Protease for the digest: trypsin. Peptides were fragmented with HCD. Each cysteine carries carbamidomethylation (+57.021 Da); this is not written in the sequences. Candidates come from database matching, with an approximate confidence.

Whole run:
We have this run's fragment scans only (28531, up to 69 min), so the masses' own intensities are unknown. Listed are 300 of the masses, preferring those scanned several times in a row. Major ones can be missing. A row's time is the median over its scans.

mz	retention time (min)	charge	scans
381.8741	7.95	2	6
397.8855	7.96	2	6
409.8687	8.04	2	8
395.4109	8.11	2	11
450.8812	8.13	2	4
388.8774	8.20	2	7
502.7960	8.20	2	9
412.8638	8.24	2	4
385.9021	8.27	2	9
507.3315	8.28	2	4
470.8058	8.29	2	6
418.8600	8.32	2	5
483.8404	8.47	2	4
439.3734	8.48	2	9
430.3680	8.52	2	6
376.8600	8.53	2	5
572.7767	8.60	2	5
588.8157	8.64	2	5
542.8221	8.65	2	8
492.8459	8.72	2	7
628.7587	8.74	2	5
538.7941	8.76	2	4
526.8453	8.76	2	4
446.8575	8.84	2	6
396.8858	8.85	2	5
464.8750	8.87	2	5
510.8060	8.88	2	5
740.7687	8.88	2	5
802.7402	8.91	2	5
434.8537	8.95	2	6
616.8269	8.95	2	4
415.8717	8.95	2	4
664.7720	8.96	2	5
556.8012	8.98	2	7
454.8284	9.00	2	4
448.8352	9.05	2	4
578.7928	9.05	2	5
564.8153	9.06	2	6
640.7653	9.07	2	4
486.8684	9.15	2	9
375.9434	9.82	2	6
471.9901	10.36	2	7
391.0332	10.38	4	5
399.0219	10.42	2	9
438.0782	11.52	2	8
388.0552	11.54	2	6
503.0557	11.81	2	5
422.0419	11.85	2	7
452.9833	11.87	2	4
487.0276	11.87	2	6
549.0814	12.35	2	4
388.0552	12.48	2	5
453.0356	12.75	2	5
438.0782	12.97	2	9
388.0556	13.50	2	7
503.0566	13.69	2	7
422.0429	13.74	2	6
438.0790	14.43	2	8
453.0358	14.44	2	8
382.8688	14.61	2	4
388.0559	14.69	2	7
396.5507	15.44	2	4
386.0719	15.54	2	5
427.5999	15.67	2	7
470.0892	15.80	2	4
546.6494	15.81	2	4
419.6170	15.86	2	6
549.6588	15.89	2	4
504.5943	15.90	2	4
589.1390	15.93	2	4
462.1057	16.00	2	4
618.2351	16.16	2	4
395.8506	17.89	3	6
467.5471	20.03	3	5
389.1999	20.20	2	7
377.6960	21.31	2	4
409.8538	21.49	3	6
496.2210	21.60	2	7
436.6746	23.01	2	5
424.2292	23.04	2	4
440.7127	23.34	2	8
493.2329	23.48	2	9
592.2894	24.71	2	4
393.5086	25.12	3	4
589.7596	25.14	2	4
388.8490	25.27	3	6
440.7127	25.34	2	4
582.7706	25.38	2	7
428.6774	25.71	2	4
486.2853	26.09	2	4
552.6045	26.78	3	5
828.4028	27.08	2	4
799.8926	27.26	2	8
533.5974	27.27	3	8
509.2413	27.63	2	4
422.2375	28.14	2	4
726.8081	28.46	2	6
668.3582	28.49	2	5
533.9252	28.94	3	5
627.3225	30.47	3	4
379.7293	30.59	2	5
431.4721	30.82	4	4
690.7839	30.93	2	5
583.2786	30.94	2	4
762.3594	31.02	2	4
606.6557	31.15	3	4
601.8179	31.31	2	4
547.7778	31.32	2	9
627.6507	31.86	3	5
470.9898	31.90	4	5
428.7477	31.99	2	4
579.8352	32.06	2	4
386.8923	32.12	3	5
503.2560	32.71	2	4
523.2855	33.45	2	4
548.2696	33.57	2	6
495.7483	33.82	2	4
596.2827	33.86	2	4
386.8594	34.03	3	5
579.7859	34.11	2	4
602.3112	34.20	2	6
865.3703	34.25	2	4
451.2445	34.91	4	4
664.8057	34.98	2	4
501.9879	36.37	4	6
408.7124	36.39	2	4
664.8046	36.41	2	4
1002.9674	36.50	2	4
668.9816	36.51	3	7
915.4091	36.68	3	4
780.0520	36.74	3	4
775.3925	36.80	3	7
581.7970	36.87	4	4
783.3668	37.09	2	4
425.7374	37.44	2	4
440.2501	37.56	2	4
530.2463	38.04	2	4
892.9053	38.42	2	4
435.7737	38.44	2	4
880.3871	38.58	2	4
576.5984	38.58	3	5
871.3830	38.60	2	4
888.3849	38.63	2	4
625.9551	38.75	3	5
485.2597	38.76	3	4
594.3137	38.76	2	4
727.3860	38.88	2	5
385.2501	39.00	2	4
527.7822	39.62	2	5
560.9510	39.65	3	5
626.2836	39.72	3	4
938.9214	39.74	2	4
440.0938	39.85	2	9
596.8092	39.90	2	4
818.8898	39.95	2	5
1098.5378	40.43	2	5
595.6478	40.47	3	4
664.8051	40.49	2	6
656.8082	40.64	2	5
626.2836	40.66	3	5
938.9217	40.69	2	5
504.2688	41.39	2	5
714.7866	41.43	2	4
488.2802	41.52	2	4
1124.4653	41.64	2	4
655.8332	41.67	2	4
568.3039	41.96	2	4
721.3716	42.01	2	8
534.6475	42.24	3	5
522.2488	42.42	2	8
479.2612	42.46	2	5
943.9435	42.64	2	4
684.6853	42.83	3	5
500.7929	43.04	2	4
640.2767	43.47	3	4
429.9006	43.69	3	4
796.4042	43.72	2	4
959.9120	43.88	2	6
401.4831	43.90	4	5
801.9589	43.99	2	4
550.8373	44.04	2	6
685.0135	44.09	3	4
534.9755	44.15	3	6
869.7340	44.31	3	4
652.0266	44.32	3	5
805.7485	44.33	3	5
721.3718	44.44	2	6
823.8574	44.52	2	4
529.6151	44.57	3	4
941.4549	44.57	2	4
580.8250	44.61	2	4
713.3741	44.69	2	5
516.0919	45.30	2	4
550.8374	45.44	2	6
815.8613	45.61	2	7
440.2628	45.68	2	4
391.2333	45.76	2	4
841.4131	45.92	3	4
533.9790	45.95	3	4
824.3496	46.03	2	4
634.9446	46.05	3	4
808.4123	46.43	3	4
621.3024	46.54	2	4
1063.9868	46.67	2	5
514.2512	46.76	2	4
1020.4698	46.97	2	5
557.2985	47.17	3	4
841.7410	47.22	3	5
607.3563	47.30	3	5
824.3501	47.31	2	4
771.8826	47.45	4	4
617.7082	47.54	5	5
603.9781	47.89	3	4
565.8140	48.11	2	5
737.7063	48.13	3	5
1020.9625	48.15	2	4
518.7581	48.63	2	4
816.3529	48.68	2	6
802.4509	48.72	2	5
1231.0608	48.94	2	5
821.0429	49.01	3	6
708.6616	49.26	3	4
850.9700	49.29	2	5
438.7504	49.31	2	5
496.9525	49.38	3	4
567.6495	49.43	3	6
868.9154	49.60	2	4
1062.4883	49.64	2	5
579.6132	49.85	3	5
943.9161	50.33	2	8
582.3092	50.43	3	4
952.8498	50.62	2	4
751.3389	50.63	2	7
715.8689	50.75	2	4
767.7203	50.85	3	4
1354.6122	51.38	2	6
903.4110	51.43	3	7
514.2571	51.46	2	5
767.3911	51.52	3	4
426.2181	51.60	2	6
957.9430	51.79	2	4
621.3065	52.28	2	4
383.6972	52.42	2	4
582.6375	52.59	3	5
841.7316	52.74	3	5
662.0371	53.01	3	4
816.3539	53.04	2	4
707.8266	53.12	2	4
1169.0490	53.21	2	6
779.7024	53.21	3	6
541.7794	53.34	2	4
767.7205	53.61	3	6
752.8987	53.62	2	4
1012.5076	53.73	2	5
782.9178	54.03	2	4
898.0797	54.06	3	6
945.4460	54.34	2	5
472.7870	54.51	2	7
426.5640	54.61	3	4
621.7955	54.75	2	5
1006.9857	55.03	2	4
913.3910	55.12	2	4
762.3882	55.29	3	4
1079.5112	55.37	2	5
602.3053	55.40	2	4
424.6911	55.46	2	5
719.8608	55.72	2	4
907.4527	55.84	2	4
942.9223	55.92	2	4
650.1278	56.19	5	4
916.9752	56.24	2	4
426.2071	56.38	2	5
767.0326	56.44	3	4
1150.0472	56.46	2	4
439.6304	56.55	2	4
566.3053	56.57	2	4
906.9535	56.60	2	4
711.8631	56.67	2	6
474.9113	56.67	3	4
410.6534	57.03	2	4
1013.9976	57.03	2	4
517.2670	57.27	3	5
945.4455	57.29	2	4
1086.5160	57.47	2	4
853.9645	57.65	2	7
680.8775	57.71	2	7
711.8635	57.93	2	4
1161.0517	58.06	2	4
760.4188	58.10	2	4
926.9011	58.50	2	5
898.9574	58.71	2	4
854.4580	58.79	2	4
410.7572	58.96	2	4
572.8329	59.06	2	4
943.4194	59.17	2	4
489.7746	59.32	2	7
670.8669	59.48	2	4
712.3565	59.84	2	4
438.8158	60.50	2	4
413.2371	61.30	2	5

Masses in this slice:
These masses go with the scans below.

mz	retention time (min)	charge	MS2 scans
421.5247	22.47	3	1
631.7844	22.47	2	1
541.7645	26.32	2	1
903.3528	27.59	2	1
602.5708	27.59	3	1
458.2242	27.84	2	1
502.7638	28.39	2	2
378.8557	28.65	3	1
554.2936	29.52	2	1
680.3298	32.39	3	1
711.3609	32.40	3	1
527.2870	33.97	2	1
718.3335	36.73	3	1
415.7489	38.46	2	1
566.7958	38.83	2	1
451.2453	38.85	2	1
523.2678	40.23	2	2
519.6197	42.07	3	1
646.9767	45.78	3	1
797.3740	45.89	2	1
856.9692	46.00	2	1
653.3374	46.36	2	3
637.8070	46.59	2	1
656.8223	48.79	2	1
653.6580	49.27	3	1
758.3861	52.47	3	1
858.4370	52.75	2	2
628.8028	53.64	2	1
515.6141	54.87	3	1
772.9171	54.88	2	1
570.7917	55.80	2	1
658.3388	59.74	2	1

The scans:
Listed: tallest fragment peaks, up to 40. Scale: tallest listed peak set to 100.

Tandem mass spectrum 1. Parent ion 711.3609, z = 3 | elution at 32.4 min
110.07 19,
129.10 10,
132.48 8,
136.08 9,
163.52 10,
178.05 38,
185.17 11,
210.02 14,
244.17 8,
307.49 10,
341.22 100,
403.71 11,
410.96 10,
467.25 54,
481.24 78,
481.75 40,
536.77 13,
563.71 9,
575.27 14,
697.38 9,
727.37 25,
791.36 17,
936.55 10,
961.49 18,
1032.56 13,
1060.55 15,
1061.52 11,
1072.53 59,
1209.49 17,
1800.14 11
Putative IDs:
- TPRPTSSPHVPAITDGQENK: highly likely
Peak assignments:
110.07	Imm-H
129.10	y1-H2O
403.71	b8-H2O 2+
481.24	b9 2+
536.77	y10 2+
575.27	y5
727.37	b7
791.36	y7
961.49	b9
1032.56	a10
1060.55	b10
1072.53	y10

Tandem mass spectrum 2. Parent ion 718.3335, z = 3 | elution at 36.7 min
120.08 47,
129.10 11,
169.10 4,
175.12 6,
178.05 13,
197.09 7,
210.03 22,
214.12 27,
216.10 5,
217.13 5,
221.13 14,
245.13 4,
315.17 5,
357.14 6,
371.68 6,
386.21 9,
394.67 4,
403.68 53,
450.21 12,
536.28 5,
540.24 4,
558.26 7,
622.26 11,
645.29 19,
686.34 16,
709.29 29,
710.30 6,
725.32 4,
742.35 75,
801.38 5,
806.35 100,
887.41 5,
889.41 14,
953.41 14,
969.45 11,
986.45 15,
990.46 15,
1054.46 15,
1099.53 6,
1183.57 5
Putative IDs:
- VNTDGAKDQGITFPSGDM(+15.99)QR: almost certain
Peak assignments:
120.08	Imm-F
175.12	y1
197.09	b2-NH3
214.12	b2
216.10	internal NT
217.13	internal FP-CO
245.13	internal FP
315.17	b3
357.14	internal PSGD
371.68	y7-CH4SO 2+
386.21	y3-CH4SO
394.67	y7-H2O 2+
403.68	y7 2+
450.21	y3
540.24	b6-H2O
558.26	b6
622.26	y5
645.29	y6-CH4SO
686.34	b7
709.29	y6
725.32	y13-H2O 2+
742.35	y7-CH4SO
801.38	b8
806.35	y7
889.41	y8-CH4SO
953.41	y8
969.45	b10-NH3
986.45	b10
990.46	y9-CH4SO
1054.46	y9
1099.53	b11
1183.57	b12-NH3

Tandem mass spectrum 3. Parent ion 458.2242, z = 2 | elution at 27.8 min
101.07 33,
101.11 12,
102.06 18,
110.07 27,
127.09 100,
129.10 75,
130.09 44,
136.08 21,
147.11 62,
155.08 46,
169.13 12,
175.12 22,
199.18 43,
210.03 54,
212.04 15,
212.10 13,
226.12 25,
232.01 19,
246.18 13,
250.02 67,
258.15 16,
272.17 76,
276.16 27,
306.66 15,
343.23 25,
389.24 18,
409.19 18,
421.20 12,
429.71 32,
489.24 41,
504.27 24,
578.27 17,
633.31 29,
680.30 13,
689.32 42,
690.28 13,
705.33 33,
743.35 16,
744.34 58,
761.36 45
Putative IDs:
- GPQEDIEK: almost certain
Peak assignments:
101.07	Imm-Q
101.11	Imm-K
102.06	Imm-E
127.09	a2
129.10	y1-H2O
130.09	y1-NH3
147.11	y1
155.08	b2
226.12	internal PQ
258.15	y2-H2O
276.16	y2
389.24	y3
421.20	y7-NH3 2+
429.71	y7 2+
504.27	y4
633.31	y5
743.35	y6-H2O
744.34	y6-NH3
761.36	y6

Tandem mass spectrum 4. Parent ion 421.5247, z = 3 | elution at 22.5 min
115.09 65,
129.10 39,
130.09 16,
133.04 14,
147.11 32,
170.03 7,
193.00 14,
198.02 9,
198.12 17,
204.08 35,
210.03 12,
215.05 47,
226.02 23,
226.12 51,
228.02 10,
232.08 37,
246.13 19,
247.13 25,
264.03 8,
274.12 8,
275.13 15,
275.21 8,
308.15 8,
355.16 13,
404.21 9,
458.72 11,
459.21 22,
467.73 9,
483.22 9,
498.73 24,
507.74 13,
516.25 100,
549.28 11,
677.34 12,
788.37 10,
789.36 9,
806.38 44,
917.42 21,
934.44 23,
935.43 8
Putative IDs:
- ACPQEQCNKK: almost certain
Peak assignments:
129.10	y1-H2O
130.09	y1-NH3
133.04	Imm-C(cam)
147.11	y1
198.12	internal PQ-CO
204.08	a2
226.12	internal PQ
232.08	b2
275.21	y2
355.16	internal PQE
458.72	y7-H2O 2+
459.21	y7-NH3 2+
467.73	y7 2+
483.22	internal PQEQ
507.74	y8-NH3 2+
516.25	y8 2+
549.28	y4
677.34	y5
788.37	y6-H2O
789.36	y6-NH3
806.38	y6
917.42	y7-NH3
934.44	y7

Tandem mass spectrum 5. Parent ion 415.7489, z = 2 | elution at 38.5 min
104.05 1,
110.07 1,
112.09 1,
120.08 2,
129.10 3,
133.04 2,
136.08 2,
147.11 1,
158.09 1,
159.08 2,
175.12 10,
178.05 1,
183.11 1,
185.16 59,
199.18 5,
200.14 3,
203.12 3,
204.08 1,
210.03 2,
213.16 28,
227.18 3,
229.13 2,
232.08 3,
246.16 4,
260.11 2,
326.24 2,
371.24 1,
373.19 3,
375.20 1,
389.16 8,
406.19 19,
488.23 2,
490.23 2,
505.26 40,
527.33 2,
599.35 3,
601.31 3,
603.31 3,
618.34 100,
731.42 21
Putative IDs:
- VLLVCAR: almost certain
Peak assignments:
112.09	Imm-R-NH3
133.04	Imm-C(cam)
158.09	y1-NH3
175.12	y1
185.16	a2
199.18	internal LL-CO
204.08	internal CA-CO
213.16	b2
227.18	internal LL
229.13	y2-NH3
232.08	internal CA
246.16	y2
260.11	internal VC
326.24	b3
373.19	internal LVC
389.16	y3-NH3
406.19	y3
488.23	y4-NH3
505.26	y4
601.31	y5-NH3
618.34	y5
731.42	y6

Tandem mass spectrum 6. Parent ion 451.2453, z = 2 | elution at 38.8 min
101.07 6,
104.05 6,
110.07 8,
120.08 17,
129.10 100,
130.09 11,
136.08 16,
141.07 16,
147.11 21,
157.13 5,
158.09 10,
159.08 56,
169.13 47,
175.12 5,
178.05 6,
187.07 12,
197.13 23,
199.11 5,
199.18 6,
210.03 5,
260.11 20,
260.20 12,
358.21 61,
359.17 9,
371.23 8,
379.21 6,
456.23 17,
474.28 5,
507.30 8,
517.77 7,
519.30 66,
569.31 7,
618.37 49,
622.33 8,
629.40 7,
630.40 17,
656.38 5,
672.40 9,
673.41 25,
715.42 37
Putative IDs:
- DAPVMQIK: almost certain
Peak assignments:
101.07	Imm-Q
104.05	Imm-M
129.10	y1-H2O
130.09	y1-NH3
147.11	y1
159.08	a2
169.13	internal PV-CO
187.07	b2
197.13	internal PV
260.11	internal MQ
260.20	y2
358.21	y6 2+
359.17	internal VMQ
456.23	internal PVMQ
519.30	y4
569.31	internal PVMQI
618.37	y5
715.42	y6

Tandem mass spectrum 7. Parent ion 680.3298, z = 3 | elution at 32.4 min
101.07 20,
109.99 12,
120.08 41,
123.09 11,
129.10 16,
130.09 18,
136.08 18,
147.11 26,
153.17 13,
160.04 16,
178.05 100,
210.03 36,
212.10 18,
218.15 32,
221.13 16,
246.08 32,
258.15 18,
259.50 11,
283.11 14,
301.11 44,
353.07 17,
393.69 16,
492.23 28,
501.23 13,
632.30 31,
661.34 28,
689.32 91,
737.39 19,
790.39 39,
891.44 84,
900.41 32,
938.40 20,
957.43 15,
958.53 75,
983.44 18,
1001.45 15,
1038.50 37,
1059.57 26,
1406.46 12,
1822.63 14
Putative IDs:
- RETTGSGPNTFTENETVAK: almost certain
Peak assignments:
120.08	Imm-F
129.10	y1-H2O
130.09	y1-NH3
147.11	y1
212.10	internal PN
218.15	y2
393.69	b8 2+
492.23	b10-H2O 2+
501.23	b10 2+
632.30	b6
661.34	y6
689.32	b7
790.39	y7
891.44	y8
900.41	b9
983.44	b10-H2O
1001.45	b10
1038.50	y9

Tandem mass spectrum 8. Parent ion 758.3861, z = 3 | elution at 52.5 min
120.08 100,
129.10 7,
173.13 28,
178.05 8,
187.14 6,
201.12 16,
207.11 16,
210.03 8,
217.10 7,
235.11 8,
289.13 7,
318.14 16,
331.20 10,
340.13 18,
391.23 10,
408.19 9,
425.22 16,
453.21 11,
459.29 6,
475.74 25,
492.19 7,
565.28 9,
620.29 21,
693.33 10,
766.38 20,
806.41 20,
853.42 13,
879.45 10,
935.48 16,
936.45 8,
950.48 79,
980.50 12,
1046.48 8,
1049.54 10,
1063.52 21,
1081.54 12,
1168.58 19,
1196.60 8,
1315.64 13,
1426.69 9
Putative IDs:
- FSTLNVNATEFVPSFCKPSK: highly likely
Peak assignments:
120.08	Imm-F
129.10	y1-H2O
207.11	a2
217.10	b2-H2O
235.11	b2
289.13	internal CK
318.14	b3-H2O
331.20	y3
459.29	y4
475.74	y8 2+
492.19	internal PSFC
620.29	internal PSFCK
766.38	y6
806.41	y14 2+
853.42	y7
950.48	y8
1049.54	y9
1063.52	y19 2+
1196.60	y10
1426.69	y12

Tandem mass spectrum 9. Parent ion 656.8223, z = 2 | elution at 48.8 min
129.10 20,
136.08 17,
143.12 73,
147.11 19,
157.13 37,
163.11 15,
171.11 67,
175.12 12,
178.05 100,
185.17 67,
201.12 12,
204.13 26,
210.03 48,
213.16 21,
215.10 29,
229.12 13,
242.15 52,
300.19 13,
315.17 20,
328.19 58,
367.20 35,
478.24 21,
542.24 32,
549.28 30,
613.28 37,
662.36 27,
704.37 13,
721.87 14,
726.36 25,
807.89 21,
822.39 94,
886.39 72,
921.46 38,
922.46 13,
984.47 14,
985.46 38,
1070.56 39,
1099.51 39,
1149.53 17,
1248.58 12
Putative IDs:
- VDIVCLAGYM(+15.99)R: almost certain
Peak assignments:
136.08	Imm-Y
175.12	y1
215.10	b2
242.15	internal LAG
300.19	a3
328.19	b3
542.24	y4
549.28	y5-CH4SO
613.28	y5
662.36	y6-CH4SO
726.36	y6
822.39	y7-CH4SO
886.39	y7
921.46	y8-CH4SO
985.46	y8

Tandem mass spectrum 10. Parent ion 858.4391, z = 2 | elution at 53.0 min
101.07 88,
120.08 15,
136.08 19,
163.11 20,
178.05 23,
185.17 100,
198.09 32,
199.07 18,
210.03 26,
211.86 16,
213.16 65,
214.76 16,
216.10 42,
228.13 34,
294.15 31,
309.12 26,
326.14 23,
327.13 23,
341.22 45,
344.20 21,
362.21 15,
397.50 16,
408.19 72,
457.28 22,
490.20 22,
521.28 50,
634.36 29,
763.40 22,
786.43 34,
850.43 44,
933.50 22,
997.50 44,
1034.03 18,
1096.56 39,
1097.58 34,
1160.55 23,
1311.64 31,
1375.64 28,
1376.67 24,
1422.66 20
Putative IDs:
- IVQSQYFSEILNM(+15.99)K: almost certain
Peak assignments:
101.07	Imm-Q
120.08	Imm-F
136.08	Imm-Y
185.17	a2
198.09	internal QS-H2O
213.16	b2
216.10	internal QS
228.13	internal VQ
294.15	y2
341.22	b3
408.19	y3
521.28	y4
634.36	y5
763.40	y6
786.43	y7-CH4SO
850.43	y7
933.50	y8-CH4SO
997.50	y8
1160.55	y9
1375.64	y11

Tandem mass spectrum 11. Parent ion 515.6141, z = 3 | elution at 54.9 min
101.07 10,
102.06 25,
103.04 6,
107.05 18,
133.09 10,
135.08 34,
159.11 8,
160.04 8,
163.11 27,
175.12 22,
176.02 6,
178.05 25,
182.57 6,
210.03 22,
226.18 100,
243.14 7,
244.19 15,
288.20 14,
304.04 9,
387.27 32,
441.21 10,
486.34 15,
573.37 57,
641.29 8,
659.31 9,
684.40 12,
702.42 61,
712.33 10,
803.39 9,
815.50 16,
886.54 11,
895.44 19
Putative IDs:
- ASQTAAEALESVVLR: almost certain
Peak assignments:
101.07	Imm-Q
102.06	Imm-E
175.12	y1
243.14	internal LE
288.20	y2
387.27	y3
441.21	b5-H2O
486.34	y4
573.37	y5
641.29	b7-H2O
659.31	b7
684.40	y6-H2O
702.42	y6
712.33	b8-H2O
815.50	y7
886.54	y8

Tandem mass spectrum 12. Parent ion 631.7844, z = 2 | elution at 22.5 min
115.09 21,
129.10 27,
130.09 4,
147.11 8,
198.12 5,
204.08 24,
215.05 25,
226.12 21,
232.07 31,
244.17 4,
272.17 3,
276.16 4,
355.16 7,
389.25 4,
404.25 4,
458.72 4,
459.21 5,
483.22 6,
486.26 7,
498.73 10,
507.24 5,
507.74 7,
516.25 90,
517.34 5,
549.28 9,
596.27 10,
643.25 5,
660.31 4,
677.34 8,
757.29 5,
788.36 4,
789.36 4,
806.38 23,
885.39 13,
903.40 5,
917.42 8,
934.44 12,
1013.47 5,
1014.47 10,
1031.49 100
The same neutral mass as scan 4, in a different charge state and at about the same time. The peaks in common include scan 4's b2, y1, y4, y5, y6, y7 and y8 2+.
Putative IDs:
- ACPQEQCNKK: almost certain
Peak assignments:
129.10	y1-H2O
130.09	y1-NH3
147.11	y1
198.12	internal PQ-CO
204.08	a2
226.12	internal PQ
232.07	b2
355.16	internal PQE
389.25	y3
458.72	y7-H2O 2+
459.21	y7-NH3 2+
507.24	y8-H2O 2+
507.74	y8-NH3 2+
516.25	y8 2+
549.28	y4
596.27	y9 2+
643.25	internal PQEQC
677.34	y5
757.29	internal PQEQCN
789.36	y6-NH3
806.38	y6
917.42	y7-NH3
934.44	y7
1014.47	y8-NH3
1031.49	y8

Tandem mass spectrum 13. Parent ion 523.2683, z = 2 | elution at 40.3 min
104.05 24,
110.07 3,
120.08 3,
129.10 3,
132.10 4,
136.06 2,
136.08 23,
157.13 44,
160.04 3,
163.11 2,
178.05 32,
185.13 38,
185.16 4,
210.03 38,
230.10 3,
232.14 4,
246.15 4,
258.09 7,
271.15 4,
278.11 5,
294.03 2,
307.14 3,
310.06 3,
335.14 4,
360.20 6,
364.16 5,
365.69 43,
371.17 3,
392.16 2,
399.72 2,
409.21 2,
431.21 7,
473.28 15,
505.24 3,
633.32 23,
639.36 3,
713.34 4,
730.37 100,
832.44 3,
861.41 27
Putative IDs:
- AIMPCIQGR: almost certain
Peak assignments:
104.05	Imm-M
157.13	a2
185.13	b2
230.10	internal PC-CO
232.14	y2
258.09	internal PC
360.20	y3
365.69	y6 2+
371.17	internal PCI
431.21	y7 2+
473.28	y4
633.32	y5
713.34	y6-NH3
730.37	y6
861.41	y7

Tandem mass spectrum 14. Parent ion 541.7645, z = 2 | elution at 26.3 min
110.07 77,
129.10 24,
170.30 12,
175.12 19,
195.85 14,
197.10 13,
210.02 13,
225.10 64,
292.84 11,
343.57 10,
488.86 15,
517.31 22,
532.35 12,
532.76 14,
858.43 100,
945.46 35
Putative IDs:
- HSPEDTQLR: almost certain
Peak assignments:
110.07	Imm-H
175.12	y1
197.10	a2
225.10	b2
517.31	y4
532.76	p-H2O 2+
858.43	y7
945.46	y8

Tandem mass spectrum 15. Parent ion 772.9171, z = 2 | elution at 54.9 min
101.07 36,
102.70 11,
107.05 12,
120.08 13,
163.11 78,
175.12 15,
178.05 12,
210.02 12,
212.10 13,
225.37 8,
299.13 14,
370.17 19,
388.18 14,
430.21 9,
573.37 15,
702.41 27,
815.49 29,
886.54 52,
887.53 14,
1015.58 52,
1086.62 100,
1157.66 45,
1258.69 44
Same neutral mass as scan 11, at another charge and at about the same time. Recurring here: that scan's y1, y5, y6, y7 and y8.
Putative IDs:
- ASQTAAEALESVVLR: almost certain
Peak assignments:
101.07	Imm-Q
175.12	y1
370.17	b4-H2O
388.18	b4
573.37	y5
702.41	y6
815.49	y7
886.54	y8
1015.58	y9
1086.62	y10
1157.66	y11
1258.69	y12

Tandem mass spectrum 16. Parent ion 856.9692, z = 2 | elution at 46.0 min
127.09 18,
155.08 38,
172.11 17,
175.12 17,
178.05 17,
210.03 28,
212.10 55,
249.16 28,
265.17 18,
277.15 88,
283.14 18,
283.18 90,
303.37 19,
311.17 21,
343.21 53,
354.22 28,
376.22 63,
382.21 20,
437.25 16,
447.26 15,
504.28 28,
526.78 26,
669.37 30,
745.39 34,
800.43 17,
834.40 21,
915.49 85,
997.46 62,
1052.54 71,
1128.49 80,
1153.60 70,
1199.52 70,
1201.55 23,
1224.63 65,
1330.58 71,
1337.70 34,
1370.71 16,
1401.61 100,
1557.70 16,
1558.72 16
Putative IDs:
- IYVLATHGLLSSDAPR: almost certain
Peak assignments:
175.12	y1
249.16	a2
277.15	b2
343.21	y3
376.22	b3
447.26	internal YVLA
526.78	y10 2+
669.37	y13 2+
745.39	y7
800.43	y15 2+
915.49	y9
1052.54	y10
1153.60	y11
1224.63	y12
1337.70	y13
1370.71	b13

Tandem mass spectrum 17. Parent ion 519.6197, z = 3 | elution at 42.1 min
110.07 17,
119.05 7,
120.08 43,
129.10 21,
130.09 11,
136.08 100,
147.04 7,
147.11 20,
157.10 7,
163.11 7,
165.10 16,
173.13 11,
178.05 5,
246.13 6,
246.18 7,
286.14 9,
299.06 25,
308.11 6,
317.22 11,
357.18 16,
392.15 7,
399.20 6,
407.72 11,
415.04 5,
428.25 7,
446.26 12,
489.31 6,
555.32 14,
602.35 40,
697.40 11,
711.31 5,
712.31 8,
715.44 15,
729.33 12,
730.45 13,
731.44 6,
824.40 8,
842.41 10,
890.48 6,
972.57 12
Putative IDs:
- YGNLHGSILGVEAVK: almost certain
Peak assignments:
110.07	Imm-H
129.10	y1-H2O
130.09	y1-NH3
136.08	Imm-Y
147.11	y1
157.10	internal GV
246.18	y2
286.14	internal GVE
317.22	y3
357.18	internal GVEA
428.25	y4-H2O
446.26	y4
555.32	y11 2+
602.35	y6
697.40	y14 2+
711.31	b7-H2O
712.31	b7-NH3
715.44	y7
729.33	b7
824.40	b8-H2O
842.41	b8
972.57	y10

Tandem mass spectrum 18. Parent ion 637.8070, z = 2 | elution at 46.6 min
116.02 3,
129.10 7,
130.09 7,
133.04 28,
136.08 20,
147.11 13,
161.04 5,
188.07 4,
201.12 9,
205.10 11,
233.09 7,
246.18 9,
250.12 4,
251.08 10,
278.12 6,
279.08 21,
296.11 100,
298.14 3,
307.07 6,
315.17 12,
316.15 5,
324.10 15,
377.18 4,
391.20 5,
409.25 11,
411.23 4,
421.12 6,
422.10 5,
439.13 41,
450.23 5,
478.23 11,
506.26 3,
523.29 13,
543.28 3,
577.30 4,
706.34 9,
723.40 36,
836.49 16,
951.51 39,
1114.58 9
Putative IDs:
- CYDISLNYVK: almost certain
Peak assignments:
129.10	y1-H2O
130.09	y1-NH3
133.04	a1
136.08	Imm-Y
147.11	y1
201.12	internal IS
246.18	y2
296.11	a2
298.14	internal DIS-H2O
315.17	internal SLN
316.15	internal DIS
324.10	b2
377.18	internal NYV
391.20	internal LNY
409.25	y3
421.12	b3-H2O
439.13	b3
478.23	internal SLNY
506.26	y4-NH3
523.29	y4
723.40	y6
836.49	y7
951.51	y8
1114.58	y9

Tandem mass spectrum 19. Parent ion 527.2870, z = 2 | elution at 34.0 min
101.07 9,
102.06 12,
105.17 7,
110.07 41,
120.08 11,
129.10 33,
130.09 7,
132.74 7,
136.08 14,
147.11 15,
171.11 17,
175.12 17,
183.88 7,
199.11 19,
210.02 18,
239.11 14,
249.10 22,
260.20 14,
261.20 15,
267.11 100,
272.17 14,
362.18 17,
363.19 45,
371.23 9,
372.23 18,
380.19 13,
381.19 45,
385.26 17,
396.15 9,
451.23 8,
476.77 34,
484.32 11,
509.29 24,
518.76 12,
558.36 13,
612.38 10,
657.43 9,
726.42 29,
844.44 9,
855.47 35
Putative IDs:
- TPENQVLPR: almost certain
Peak assignments:
101.07	Imm-Q
102.06	Imm-E
171.11	a2
175.12	y1
199.11	b2
272.17	y2
385.26	y3
476.77	y8 2+
484.32	y4
612.38	y5
726.42	y6
855.47	y7

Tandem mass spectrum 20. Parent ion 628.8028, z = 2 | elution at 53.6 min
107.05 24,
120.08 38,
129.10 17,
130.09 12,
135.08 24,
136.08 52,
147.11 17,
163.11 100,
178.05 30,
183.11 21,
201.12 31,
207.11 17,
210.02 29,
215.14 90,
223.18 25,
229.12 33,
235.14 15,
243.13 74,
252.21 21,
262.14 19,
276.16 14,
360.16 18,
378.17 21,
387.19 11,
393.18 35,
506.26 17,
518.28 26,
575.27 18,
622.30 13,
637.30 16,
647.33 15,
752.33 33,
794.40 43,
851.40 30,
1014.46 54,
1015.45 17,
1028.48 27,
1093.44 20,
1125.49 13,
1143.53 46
Putative IDs:
- IEYVDMLMDK: highly likely
Peak assignments:
129.10	y1-H2O
130.09	y1-NH3
136.08	Imm-Y
147.11	y1
215.14	a2
243.13	b2
262.14	y2
360.16	internal DML
378.17	internal YVD
393.18	y3
506.26	y4
637.30	y5
752.33	y6
851.40	y7
1014.46	y8
1125.49	y9-H2O

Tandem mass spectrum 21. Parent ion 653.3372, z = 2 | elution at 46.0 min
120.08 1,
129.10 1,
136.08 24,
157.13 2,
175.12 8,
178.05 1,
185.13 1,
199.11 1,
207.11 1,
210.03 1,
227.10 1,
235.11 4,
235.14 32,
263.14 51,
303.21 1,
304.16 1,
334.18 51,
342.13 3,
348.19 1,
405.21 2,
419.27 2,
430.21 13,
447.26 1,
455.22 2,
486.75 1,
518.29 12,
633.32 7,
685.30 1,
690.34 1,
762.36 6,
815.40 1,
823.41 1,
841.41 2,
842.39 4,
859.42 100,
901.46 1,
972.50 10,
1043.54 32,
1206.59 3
Putative IDs:
- VYALPEDITER: almost certain
Peak assignments:
136.08	Imm-Y
157.13	internal AL-CO
175.12	y1
185.13	internal AL
199.11	internal PE-CO
207.11	internal YA-CO
227.10	internal PE
235.11	internal YA
235.14	a2
263.14	b2
304.16	y2
334.18	b3
342.13	internal PED
348.19	internal YAL
405.21	y3
419.27	a4
430.21	y7 2+
447.26	b4
455.22	internal LPED
486.75	y8 2+
518.29	y4
633.32	y5
685.30	internal PEDITE
762.36	y6
841.41	y7-H2O
842.39	y7-NH3
859.42	y7
901.46	b8
972.50	y8
1043.54	y9
1206.59	y10

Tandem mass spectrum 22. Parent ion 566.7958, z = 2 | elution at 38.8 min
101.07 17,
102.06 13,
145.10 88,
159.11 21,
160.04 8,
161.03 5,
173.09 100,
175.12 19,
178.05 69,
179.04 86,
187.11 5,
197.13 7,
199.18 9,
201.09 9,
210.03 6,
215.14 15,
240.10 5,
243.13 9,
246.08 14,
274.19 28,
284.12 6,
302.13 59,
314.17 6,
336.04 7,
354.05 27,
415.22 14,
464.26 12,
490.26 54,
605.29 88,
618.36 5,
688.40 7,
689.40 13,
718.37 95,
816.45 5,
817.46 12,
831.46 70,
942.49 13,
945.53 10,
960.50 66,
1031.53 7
Putative IDs:
- TAELIDSEVR: almost certain
Peak assignments:
102.06	Imm-E
145.10	a2
173.09	b2
175.12	y1
201.09	internal AE
215.14	internal EL-CO
243.13	internal EL
274.19	y2
284.12	b3-H2O
302.13	b3
314.17	internal AEL
415.22	b4
490.26	y4
605.29	y5
718.37	y6
831.46	y7
942.49	y8-H2O
960.50	y8
1031.53	y9

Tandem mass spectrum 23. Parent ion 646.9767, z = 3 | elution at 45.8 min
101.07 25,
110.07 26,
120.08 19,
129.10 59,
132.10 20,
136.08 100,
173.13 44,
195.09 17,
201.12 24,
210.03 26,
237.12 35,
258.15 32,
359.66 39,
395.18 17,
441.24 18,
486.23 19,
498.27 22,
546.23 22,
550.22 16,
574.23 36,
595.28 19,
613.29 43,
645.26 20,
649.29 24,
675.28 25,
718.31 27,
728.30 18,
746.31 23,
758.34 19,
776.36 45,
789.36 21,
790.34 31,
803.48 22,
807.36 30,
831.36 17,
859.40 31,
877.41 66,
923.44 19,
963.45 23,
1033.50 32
Putative IDs:
- YSQGNVSAVGVTYDGHTAL: almost certain
Peak assignments:
101.07	Imm-Q
110.07	Imm-H
132.10	y1
136.08	Imm-Y
173.13	internal VT-CO
195.09	internal GH
201.12	internal VT
258.15	internal VSA
441.24	y4
498.27	y5
550.22	b5
595.28	y6-H2O
613.29	y6
649.29	b6
718.31	b7-H2O
758.34	y7-H2O
776.36	y7
789.36	b8-H2O
790.34	b8-NH3
807.36	b8
859.40	y8-H2O
877.41	y8
963.45	b10
1033.50	y10

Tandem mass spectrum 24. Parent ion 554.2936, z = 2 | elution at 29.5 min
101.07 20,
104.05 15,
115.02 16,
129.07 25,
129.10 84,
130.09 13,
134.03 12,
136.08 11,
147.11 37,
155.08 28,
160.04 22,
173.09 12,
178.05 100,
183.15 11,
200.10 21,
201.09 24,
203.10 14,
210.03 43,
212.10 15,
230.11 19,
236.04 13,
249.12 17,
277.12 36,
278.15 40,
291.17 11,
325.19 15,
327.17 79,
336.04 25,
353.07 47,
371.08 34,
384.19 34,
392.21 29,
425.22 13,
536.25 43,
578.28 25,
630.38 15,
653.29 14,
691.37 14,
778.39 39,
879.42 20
Putative IDs: unidentified
A peptide near this m/z would explain some peaks: GAAESIADTGSK/2 at m/z 553.77, with b2 129.07, y1 147.11, b3 200.10, y3 291.17, y4 392.21, y6 578.28, y7 691.37, y8 778.39

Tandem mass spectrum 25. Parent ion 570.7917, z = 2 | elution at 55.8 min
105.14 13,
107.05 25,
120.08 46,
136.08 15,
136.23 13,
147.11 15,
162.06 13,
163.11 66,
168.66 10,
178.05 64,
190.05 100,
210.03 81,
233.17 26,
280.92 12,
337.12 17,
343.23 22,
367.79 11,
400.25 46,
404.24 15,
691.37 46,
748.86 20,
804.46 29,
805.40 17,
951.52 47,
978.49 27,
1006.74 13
Putative IDs:
- (+42.01)-M(+15.99)FLYQGPVK: almost certain
Peak assignments:
120.08	Imm-F
136.08	Imm-Y
147.11	y1
162.06	a1
190.05	b1
337.12	b2
343.23	y3
400.25	y4
691.37	y6
804.46	y7
951.52	y8

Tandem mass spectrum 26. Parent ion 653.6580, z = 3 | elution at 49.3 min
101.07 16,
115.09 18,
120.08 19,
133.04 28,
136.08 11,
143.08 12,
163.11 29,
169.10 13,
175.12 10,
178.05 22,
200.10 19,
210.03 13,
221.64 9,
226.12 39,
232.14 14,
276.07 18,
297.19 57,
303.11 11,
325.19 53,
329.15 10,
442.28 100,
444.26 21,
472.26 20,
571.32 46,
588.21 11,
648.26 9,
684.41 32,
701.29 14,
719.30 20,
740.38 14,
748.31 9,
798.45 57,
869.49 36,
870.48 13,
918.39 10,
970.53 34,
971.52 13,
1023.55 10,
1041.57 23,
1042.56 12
Putative IDs:
- AACDTSLAQATANLEPIGR: almost certain
Peak assignments:
101.07	Imm-Q
115.09	a2
133.04	Imm-C(cam)
143.08	b2
175.12	y1
200.10	internal AQ
221.64	y4 2+
232.14	y2
276.07	internal CD
303.11	b3
442.28	y4
571.32	y5
588.21	b6-H2O
684.41	y6
701.29	b7-H2O
719.30	b7
798.45	y7
869.49	y8
918.39	b9
970.53	y9
1023.55	y10-H2O
1041.57	y10

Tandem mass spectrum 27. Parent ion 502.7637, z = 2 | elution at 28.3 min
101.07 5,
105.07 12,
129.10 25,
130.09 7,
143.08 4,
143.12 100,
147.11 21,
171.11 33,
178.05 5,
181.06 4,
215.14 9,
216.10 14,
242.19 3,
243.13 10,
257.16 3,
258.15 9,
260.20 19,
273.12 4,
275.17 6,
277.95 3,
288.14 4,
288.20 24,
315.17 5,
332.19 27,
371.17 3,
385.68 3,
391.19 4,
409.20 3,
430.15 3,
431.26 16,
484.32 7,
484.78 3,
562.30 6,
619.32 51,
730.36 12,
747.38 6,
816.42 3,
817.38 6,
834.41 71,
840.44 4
Putative IDs:
- AVSQGMVGQK: almost certain
Peak assignments:
101.07	Imm-Q
129.10	y1-H2O
130.09	y1-NH3
143.12	a2
147.11	y1
171.11	b2
216.10	internal SQ
257.16	y2-H2O
258.15	b3
273.12	internal SQG
275.17	y2
315.17	y3-NH3
332.19	y3
409.20	y8-NH3 2+
431.26	y4
562.30	y5
619.32	y6
730.36	b8
747.38	y7
817.38	y8-NH3
834.41	y8

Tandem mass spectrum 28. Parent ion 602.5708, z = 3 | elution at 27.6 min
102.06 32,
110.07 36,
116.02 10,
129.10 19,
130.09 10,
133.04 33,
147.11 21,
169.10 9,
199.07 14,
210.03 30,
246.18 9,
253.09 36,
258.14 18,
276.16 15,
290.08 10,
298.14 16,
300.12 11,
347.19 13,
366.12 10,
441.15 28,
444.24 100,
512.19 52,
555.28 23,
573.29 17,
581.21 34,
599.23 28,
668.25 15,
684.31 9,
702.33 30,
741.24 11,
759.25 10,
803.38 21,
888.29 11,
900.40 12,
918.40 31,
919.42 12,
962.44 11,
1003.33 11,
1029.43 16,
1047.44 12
Putative IDs:
- HDMGASCEDTEEPAEK: almost certain
Peak assignments:
102.06	Imm-E
110.07	Imm-H
129.10	y1-H2O
130.09	y1-NH3
133.04	Imm-C(cam)
147.11	y1
169.10	internal PA
253.09	b2
258.14	y2-H2O
276.16	y2
290.08	internal CE
298.14	internal EPA
300.12	b6 2+
347.19	y3
366.12	b3-H2O
441.15	b4
444.24	y4
512.19	b5
555.28	y5-H2O
573.29	y5
581.21	b6-H2O
599.23	b6
684.31	y6-H2O
702.33	y6
741.24	b7-H2O
759.25	b7
803.38	y7
888.29	b8
900.40	y8-H2O
918.40	y8
1003.33	b9
1029.43	y9-H2O
1047.44	y9

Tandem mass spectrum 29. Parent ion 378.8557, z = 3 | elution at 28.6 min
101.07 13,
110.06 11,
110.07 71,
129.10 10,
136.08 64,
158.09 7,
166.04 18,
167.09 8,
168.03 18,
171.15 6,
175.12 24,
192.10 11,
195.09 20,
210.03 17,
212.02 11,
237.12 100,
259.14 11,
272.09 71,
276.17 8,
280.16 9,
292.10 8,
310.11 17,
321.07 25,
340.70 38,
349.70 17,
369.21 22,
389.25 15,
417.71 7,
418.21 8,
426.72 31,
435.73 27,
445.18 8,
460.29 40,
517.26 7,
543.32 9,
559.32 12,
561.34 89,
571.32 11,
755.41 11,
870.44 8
Putative IDs:
- TYDGHTALTR: almost certain
Peak assignments:
110.07	Imm-H
136.08	Imm-Y
158.09	y1-NH3
167.09	internal GH-CO
175.12	y1
195.09	internal GH
237.12	a2
259.14	y2-NH3
276.17	y2
310.11	internal DGH
340.70	y6-H2O 2+
349.70	y6 2+
369.21	y7-H2O 2+
389.25	y3
426.72	y8-H2O 2+
435.73	y8 2+
460.29	y4
517.26	y9 2+
543.32	y5-H2O
561.34	y5
755.41	y7
870.44	y8

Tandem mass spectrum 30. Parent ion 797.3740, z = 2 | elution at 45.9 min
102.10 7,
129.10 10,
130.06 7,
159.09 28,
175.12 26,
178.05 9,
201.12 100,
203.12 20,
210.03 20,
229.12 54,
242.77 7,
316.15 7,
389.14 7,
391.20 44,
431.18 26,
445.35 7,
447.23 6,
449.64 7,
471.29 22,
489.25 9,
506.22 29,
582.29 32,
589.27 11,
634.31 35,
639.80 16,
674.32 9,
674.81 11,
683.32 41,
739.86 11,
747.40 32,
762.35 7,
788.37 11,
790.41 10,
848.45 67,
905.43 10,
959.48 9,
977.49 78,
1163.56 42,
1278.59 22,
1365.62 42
Putative IDs:
- DLSDWETLKDSER: almost certain
Peak assignments:
159.09	Imm-W
175.12	y1
201.12	a2
229.12	b2
316.15	b3
389.14	internal SDW
391.20	y3
431.18	b4
489.25	y8 2+
506.22	y4
582.29	y9 2+
634.31	y5
639.80	y10 2+
674.81	y11-NH3 2+
683.32	y11 2+
739.86	y12 2+
747.40	y6
788.37	p-H2O 2+
848.45	y7
959.48	y8-H2O
977.49	y8
1163.56	y9
1278.59	y10
1365.62	y11

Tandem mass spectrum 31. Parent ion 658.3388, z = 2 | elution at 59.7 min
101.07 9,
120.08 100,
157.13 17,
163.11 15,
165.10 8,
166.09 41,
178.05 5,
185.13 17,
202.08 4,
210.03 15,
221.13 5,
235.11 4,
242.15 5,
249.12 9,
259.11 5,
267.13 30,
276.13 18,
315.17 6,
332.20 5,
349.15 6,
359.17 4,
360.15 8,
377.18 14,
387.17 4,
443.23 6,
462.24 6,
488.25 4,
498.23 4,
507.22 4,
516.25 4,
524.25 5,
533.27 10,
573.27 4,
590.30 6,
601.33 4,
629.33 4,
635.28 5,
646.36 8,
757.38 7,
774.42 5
Putative IDs:
- LAFSNLQFQTF: almost certain
Peak assignments:
101.07	Imm-Q
120.08	Imm-F
157.13	a2
166.09	y1
185.13	b2
202.08	internal SN
235.11	internal FS
242.15	internal LQ
249.12	y2-H2O
267.13	y2
276.13	internal QF
315.17	internal SNL
332.20	b3
349.15	internal FSN
377.18	y3-H2O
462.24	internal FSNL
516.25	b5-NH3
524.25	y4-H2O
533.27	b5
629.33	b6-NH3
646.36	b6
757.38	b7-NH3
774.42	b7

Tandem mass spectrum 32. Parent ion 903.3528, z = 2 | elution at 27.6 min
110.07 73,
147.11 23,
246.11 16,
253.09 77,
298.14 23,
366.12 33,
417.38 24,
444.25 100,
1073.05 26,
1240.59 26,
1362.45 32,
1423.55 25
Same neutral mass as scan 28, in a different charge state and at about the same time. The peaks in common include scan 28's b2, y1 and y4.
Putative IDs:
- HDMGASCEDTEEPAEK: about even
Peak assignments:
110.07	Imm-H
147.11	y1
253.09	b2
298.14	internal EPA
366.12	b3-H2O
444.25	y4
1362.45	b12

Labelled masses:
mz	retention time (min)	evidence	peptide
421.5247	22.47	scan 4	ACPQEQCNKK
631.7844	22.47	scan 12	ACPQEQCNKK
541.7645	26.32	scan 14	HSPEDTQLR
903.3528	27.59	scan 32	HDMGASCEDTEEPAEK (uncertain)
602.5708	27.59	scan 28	HDMGASCEDTEEPAEK
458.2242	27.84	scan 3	GPQEDIEK
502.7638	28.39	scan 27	AVSQGMVGQK
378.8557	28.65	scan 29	TYDGHTALTR
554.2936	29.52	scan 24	unassigned
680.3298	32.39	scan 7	RETTGSGPNTFTENETVAK
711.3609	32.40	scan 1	TPRPTSSPHVPAITDGQENK
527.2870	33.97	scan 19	TPENQVLPR
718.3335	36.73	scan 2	VNTDGAKDQGITFPSGDM(+15.99)QR
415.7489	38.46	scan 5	VLLVCAR
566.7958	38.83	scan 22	TAELIDSEVR
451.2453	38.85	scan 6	DAPVMQIK
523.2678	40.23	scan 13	AIMPCIQGR
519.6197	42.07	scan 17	YGNLHGSILGVEAVK
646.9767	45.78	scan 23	YSQGNVSAVGVTYDGHTAL
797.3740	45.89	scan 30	DLSDWETLKDSER
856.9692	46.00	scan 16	IYVLATHGLLSSDAPR
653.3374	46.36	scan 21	VYALPEDITER
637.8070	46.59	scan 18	CYDISLNYVK
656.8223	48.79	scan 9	VDIVCLAGYM(+15.99)R
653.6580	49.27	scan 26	AACDTSLAQATANLEPIGR
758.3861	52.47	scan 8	FSTLNVNATEFVPSFCKPSK
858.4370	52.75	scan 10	IVQSQYFSEILNM(+15.99)K
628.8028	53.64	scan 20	IEYVDMLMDK
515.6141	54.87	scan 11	ASQTAAEALESVVLR
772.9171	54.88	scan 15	ASQTAAEALESVVLR
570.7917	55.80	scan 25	(+42.01)-M(+15.99)FLYQGPVK
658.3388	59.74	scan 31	LAFSNLQFQTF